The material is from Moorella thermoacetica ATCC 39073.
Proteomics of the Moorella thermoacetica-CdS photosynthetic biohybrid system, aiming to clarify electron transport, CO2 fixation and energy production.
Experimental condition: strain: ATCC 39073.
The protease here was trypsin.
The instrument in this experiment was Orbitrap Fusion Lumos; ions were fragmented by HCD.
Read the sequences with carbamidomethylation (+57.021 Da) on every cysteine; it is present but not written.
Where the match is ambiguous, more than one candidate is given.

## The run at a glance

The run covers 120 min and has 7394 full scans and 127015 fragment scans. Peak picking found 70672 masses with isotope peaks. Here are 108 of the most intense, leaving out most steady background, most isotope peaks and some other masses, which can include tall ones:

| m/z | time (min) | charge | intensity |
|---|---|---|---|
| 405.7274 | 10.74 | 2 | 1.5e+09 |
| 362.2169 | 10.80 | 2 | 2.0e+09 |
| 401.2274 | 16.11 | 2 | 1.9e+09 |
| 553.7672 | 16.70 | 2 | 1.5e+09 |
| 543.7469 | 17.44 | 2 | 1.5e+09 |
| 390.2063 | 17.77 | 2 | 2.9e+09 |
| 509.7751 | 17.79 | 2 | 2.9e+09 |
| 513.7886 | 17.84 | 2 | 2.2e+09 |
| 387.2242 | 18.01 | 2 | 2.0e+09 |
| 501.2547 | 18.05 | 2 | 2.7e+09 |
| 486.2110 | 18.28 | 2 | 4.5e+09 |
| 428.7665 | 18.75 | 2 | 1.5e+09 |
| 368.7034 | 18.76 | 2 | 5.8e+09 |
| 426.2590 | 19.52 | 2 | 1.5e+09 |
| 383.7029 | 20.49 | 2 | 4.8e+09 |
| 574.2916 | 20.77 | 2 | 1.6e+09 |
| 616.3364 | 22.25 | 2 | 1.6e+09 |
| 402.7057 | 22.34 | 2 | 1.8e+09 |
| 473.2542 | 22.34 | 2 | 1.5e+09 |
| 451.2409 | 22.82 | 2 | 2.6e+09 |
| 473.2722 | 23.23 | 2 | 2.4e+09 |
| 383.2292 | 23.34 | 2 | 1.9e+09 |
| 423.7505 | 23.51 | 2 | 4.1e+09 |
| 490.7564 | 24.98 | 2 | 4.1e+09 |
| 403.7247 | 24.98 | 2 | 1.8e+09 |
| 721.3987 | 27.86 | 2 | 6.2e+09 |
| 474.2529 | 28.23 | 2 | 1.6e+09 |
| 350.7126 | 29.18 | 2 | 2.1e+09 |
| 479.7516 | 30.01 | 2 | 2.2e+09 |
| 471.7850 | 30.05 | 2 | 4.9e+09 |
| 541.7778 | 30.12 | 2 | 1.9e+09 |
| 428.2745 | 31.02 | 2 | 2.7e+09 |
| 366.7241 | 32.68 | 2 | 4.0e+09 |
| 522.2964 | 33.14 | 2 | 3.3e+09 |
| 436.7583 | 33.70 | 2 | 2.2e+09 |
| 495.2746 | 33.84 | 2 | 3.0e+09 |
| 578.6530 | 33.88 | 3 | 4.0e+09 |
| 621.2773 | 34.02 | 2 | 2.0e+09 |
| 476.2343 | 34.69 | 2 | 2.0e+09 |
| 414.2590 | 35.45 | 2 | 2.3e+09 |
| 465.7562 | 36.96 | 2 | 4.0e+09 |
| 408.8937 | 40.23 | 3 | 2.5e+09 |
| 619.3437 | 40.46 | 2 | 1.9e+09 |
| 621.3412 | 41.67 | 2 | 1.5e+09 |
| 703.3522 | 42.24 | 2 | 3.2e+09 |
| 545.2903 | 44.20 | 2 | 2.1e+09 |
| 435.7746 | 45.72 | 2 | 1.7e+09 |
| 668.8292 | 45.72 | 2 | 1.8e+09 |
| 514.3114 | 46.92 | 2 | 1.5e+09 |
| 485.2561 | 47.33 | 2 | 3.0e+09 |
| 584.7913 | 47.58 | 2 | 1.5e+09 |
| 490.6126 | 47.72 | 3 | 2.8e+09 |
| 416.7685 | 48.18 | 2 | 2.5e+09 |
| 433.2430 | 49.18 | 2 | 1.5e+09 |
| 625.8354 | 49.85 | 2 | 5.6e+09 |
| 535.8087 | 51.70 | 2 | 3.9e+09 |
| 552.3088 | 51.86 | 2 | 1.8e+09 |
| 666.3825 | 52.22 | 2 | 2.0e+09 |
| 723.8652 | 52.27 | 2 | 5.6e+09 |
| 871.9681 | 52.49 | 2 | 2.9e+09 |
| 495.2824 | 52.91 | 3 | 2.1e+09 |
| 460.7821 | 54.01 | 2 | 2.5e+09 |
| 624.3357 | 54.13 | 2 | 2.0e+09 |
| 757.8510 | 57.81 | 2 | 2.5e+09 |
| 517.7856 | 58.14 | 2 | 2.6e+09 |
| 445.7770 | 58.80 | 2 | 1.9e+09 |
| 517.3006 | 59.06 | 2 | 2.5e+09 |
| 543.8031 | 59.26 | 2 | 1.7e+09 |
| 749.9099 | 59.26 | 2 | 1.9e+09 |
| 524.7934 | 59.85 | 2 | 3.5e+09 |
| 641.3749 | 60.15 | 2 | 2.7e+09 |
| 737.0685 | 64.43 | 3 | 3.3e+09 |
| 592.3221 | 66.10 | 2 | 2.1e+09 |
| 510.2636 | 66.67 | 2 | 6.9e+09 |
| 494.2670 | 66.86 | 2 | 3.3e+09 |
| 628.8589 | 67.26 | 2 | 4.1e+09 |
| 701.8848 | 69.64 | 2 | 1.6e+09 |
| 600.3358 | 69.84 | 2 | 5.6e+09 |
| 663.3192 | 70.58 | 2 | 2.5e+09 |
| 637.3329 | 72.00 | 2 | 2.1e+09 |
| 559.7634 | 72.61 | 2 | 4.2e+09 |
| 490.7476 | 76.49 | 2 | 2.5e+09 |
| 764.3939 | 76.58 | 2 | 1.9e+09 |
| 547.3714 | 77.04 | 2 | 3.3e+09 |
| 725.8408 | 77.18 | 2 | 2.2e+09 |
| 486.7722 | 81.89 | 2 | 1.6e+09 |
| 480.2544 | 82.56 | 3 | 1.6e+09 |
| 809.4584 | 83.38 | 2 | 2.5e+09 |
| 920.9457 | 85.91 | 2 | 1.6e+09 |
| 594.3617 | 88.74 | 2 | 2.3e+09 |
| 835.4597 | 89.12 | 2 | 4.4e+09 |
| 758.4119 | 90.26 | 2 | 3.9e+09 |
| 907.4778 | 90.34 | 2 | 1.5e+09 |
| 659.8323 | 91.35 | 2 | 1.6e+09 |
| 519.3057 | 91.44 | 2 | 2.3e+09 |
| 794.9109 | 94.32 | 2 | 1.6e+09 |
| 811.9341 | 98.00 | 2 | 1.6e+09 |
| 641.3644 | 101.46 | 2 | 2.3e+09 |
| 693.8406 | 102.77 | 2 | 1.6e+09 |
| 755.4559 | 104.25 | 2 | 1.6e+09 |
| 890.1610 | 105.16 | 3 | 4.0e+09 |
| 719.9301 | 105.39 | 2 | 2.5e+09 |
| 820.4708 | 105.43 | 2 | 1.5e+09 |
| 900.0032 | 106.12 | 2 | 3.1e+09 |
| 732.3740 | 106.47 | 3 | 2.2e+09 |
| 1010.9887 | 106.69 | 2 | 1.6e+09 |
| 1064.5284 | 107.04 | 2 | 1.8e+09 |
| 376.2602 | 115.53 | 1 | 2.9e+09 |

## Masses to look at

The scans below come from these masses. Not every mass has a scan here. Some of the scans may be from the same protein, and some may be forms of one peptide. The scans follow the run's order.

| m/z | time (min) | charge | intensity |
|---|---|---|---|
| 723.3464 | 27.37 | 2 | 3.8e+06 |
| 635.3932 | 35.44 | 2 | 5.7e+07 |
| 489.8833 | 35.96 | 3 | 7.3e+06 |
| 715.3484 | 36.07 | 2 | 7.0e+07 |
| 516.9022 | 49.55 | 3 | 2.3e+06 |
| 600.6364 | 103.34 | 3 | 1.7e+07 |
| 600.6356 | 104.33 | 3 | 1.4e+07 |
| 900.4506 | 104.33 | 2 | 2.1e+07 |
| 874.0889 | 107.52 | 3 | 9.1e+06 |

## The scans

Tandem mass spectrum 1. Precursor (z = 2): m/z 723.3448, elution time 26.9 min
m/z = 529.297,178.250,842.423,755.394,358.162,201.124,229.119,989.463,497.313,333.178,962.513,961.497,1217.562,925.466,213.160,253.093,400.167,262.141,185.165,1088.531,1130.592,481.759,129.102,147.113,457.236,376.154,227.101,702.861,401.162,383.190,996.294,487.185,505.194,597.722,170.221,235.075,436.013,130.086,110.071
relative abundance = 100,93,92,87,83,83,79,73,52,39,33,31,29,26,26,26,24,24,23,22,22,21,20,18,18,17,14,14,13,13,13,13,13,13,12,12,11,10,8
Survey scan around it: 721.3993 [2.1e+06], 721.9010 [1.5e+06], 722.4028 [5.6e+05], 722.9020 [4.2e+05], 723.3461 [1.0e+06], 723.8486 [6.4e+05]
Assignments: y1 at 147.113; y2 at 262.141; y3 at 333.178; y5 at 529.297; y7 at 755.394; y8 at 842.423; y9 at 989.463; y10 at 1088.531; y11 at 1217.562; b2 at 229.119; b3 at 358.162; b4 at 457.236; y1-H2O at 129.102; y1-NH3 at 130.086; y9-CH4SO at 925.466; a2 at 201.124; int. M(ox)S at 235.075; int. EVM(ox) at 376.154; int. PVAD at 383.190; int. EEVM(ox) at 505.194
First choice: VEEVM(ox)SPEPVADK, almost certain, 99%
Protein: Transketolase subunit A (Moth_0236, Q2RLW8)

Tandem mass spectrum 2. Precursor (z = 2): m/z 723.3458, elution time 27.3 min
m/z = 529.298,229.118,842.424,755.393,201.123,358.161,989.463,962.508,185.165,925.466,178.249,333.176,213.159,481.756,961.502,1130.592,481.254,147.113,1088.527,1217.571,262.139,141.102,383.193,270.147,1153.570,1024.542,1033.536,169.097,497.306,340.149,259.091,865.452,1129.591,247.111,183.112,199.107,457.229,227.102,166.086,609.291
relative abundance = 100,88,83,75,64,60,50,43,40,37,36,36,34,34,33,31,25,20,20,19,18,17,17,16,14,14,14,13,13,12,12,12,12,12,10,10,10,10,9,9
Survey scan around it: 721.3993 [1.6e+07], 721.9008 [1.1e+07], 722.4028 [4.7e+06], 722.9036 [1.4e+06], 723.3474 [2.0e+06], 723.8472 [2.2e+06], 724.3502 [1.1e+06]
The same precursor as scan 1 and at about the same time. Recurring here: scan 1's y2, y3, y5, y7, y8, y9, y10 and y11.
Assignments: y1 at 147.113; y2 at 262.139; y3 at 333.176; y5 at 529.298; y7 at 755.393; y8 at 842.424; y9 at 989.463; y10 at 1088.527; y11 at 1217.571; y11 2+ at 609.291; b2 at 229.118; b3 at 358.161; b4 at 457.229; y9-CH4SO at 925.466; y11-CH4SO at 1153.570; b3-H2O at 340.149; a2 at 201.123; int. PE-CO at 199.107; int. PE at 227.102; int. VM(ox) at 247.111; int. EE at 259.091; int. PVAD at 383.193
First choice: VEEVM(ox)SPEPVADK, almost certain, 99%
Protein: Transketolase subunit A (Moth_0236, Q2RLW8)

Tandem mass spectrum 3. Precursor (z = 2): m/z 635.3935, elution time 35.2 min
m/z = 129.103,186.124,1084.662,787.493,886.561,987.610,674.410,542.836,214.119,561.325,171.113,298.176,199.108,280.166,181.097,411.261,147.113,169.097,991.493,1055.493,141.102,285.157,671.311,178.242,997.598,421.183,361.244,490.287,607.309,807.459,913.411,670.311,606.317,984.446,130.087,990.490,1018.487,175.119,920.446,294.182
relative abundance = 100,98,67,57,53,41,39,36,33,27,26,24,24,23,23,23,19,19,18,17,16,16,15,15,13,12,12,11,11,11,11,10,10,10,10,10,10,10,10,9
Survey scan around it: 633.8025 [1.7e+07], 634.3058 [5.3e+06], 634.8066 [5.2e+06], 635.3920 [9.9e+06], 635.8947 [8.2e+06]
Assignments: y1 at 147.113; y3 at 361.244; y4 at 490.287; y5 at 561.325; y6 at 674.410; y7 at 787.493; y8 at 886.561; y9 at 987.610; y10 at 1084.662; y10 2+ at 542.836; b2 at 186.124; y1-H2O at 129.103; y1-NH3 at 130.087; b2-NH3 at 169.097; int. PT-CO at 171.113; int. PT-H2O at 181.097; int. PT at 199.108; int. PTV-H2O at 280.166; int. PTV at 298.176; int. PTVI at 411.261
First choice: GKPTVIIAETIK, almost certain, 99%
Protein: Transketolase subunit A (Moth_0236, Q2RLW8)

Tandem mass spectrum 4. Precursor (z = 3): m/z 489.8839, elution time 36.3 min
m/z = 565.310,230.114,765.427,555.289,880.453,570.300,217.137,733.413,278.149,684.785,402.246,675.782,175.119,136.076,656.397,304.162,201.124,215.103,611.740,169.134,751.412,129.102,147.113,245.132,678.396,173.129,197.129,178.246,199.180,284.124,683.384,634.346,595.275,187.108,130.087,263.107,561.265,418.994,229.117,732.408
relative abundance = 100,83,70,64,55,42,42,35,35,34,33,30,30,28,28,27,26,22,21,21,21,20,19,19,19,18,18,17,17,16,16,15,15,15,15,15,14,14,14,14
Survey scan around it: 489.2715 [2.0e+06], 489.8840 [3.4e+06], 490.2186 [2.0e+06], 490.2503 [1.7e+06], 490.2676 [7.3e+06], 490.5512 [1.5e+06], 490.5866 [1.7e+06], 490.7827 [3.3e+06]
Assignments: y1 at 147.113; y12 2+ at 684.785; b2 at 229.117; y1-H2O at 129.102; y1-NH3 at 130.087; y11-NH3 2+ at 611.740; y12-H2O 2+ at 675.782; a2 at 201.124
First choice: VEEVMSPEPVADK, carrying a calcium ion in place of two protons (+37.947 Da) at an undetermined site, less likely, 30%; else none of these, more likely than not, 70%
Protein: Transketolase subunit A (Moth_0236, Q2RLW8), if the peptide is right

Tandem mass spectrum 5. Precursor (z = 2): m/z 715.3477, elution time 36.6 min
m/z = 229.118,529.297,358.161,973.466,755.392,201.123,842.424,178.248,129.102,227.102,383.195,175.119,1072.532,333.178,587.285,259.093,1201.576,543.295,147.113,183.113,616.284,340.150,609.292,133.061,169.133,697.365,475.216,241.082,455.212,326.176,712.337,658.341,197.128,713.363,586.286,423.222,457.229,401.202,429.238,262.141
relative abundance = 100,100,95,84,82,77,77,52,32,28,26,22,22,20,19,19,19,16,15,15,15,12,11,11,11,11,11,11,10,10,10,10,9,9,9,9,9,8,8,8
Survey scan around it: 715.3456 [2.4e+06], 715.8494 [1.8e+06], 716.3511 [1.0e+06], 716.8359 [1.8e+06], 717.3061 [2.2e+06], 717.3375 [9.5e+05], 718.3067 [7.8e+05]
Relative to scan 1, the neutral mass is about 15.99 Da lighter. Recurring here: scan 1's b3, b4, y1, y2, y3, y5, y7 and y8. Shifted by that mass: scan 1's y9 to 973.466, y10 to 1072.532, y11 to 1201.576.
Assignments: y1 at 147.113; y2 at 262.141; y3 at 333.178; y5 at 529.297; y6 at 658.341; y7 at 755.392; y8 at 842.424; y9 at 973.466; y10 at 1072.532; y11 at 1201.576; b2 at 229.118; b3 at 358.161; b4 at 457.229; y1-H2O at 129.102; b3-H2O at 340.150; a2 at 201.123; a4 at 429.238; int. PV-CO at 169.133; int. PV at 197.128; int. PE at 227.102; int. EE-H2O at 241.082; int. EE at 259.093; int. PVAD at 383.195; int. PEPV at 423.222; int. PEPVAD at 609.292
First choice: VEEVMSPEPVADK, almost certain, 99%
Protein: Transketolase subunit A (Moth_0236, Q2RLW8)

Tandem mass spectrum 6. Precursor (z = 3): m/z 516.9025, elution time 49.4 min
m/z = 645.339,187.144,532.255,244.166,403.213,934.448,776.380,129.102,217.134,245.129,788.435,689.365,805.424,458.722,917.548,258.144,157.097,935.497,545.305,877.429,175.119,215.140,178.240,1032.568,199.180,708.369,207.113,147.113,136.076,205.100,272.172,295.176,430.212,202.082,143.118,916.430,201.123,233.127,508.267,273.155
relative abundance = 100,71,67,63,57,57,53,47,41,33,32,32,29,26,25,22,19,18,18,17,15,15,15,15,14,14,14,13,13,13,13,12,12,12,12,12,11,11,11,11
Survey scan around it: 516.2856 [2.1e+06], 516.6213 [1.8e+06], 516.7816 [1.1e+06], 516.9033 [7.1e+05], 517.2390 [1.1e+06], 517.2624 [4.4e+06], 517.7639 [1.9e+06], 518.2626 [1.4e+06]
Assignments: no assignments
First choice: unassigned

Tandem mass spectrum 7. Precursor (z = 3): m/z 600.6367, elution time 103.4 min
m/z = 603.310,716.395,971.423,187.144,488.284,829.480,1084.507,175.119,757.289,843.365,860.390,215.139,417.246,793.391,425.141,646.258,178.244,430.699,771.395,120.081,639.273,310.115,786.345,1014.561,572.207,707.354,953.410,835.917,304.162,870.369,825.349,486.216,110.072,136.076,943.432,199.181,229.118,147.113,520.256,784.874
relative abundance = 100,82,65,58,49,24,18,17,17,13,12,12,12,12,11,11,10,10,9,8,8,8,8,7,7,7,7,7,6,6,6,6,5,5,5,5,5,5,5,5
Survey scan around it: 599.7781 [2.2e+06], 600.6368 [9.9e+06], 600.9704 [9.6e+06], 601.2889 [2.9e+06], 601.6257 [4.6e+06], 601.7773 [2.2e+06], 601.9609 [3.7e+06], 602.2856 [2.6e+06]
Assignments: y1 at 175.119; y2 at 304.162; y3 at 417.246; y4 at 488.284; y5 at 603.310; y6 at 716.395; y7 at 829.480; y9 at 1014.561; y12 2+ at 707.354; y14 2+ at 793.391; b2 at 215.139; b6 at 639.273; b7 at 786.345; b8 at 843.365; b9 at 971.423; b9 2+ at 486.216; b10 at 1084.507; y14-NH3 2+ at 784.874; b8-H2O at 825.349; b9-H2O at 953.410; a2 at 187.144; a9 at 943.432; int. ID at 229.118; int. DGH at 310.115; int. DGHD at 425.141; imm H at 110.072; imm F at 120.081
First choice: TIDGHDFGQILDALER, almost certain, 99%
Protein: Transketolase subunit A (Moth_0236, Q2RLW8)

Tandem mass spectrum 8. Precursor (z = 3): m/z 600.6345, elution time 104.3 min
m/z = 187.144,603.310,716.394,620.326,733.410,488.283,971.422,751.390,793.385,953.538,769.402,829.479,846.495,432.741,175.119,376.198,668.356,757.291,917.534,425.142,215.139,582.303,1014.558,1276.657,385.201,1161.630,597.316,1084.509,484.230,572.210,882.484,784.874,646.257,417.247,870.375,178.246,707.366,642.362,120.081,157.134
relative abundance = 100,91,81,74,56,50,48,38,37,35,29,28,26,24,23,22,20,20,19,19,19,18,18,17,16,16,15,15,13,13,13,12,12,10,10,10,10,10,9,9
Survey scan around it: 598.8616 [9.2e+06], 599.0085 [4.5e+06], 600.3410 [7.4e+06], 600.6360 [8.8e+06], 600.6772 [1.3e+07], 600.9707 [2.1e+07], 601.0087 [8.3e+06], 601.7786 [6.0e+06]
The same precursor as scan 7. Recurring here: that scan's y3, y4, y5, y6, y7, y9, y12 2+ and y14 2+.
Assignments: y1 at 175.119; y3 at 417.247; y4 at 488.283; y5 at 603.310; y6 at 716.394; y7 at 829.479; y9 at 1014.558; y10 at 1161.630; y11 at 1276.657; y12 2+ at 707.366; y14 2+ at 793.385; b2 at 215.139; b9 at 971.422; b10 at 1084.509; y14-NH3 2+ at 784.874; a2 at 187.144; int. DGHD at 425.142; imm F at 120.081
First choice: TIDGHDFGQILDALER, almost certain, 99%
Protein: Transketolase subunit A (Moth_0236, Q2RLW8)

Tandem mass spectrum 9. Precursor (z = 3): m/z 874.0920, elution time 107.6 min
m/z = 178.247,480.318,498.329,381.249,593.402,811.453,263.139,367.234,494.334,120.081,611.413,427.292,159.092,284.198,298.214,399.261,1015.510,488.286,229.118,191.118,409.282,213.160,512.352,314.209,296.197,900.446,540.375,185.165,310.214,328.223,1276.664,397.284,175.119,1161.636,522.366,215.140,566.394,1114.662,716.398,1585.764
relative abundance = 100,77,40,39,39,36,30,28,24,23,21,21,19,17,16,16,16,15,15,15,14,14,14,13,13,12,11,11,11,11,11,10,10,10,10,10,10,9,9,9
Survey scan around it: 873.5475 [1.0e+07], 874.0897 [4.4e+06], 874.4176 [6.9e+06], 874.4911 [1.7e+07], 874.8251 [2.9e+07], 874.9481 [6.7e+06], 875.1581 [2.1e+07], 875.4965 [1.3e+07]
Relative to scan 7, the neutral mass is about 820.37 Da heavier. Shared peaks include scan 7's y1, y4 and y6.
Assignments: y1 at 175.119; y4 at 488.286; y6 at 716.398; y10 at 1161.636; y11 at 1276.664; y14 at 1585.764; y16 2+ at 900.446; y18 2+ at 1015.510; a2 at 191.118; imm F at 120.081; imm W at 159.092
First choice: AFGWEVMTIDGHDFGQILDALER, highly likely, 90%
Protein: Transketolase subunit A (Moth_0236, Q2RLW8)

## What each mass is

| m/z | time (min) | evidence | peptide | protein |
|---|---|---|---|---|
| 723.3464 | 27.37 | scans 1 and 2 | VEEVM(ox)SPEPVADK | Transketolase subunit A (Q2RLW8) |
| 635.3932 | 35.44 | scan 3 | GKPTVIIAETIK | Transketolase subunit A (Q2RLW8) |
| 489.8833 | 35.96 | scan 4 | VEEVMSPEPVADK plus a calcium ion in place of two protons (+37.947 Da), site not determined (only a guess) | Transketolase subunit A (Q2RLW8), if the peptide is right |
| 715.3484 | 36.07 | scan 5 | VEEVMSPEPVADK | Transketolase subunit A (Q2RLW8) |
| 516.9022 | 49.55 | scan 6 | unlabelled | - |
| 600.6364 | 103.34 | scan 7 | TIDGHDFGQILDALER | Transketolase subunit A (Q2RLW8) |
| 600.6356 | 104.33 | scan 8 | TIDGHDFGQILDALER | Transketolase subunit A (Q2RLW8) |
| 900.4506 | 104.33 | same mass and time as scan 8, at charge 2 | TIDGHDFGQILDALER | Transketolase subunit A (Q2RLW8) |
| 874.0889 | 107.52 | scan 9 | AFGWEVMTIDGHDFGQILDALER | Transketolase subunit A (Q2RLW8) |

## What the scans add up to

- Scans 1, 2, 3, 5, 7, 8 and 9: 4 peptides of Transketolase subunit A (Moth_0236, Q2RLW8). These scans cover residues 186-198, 201-223 and 229-240 of its 271 residues. Scan 4 may belong here too.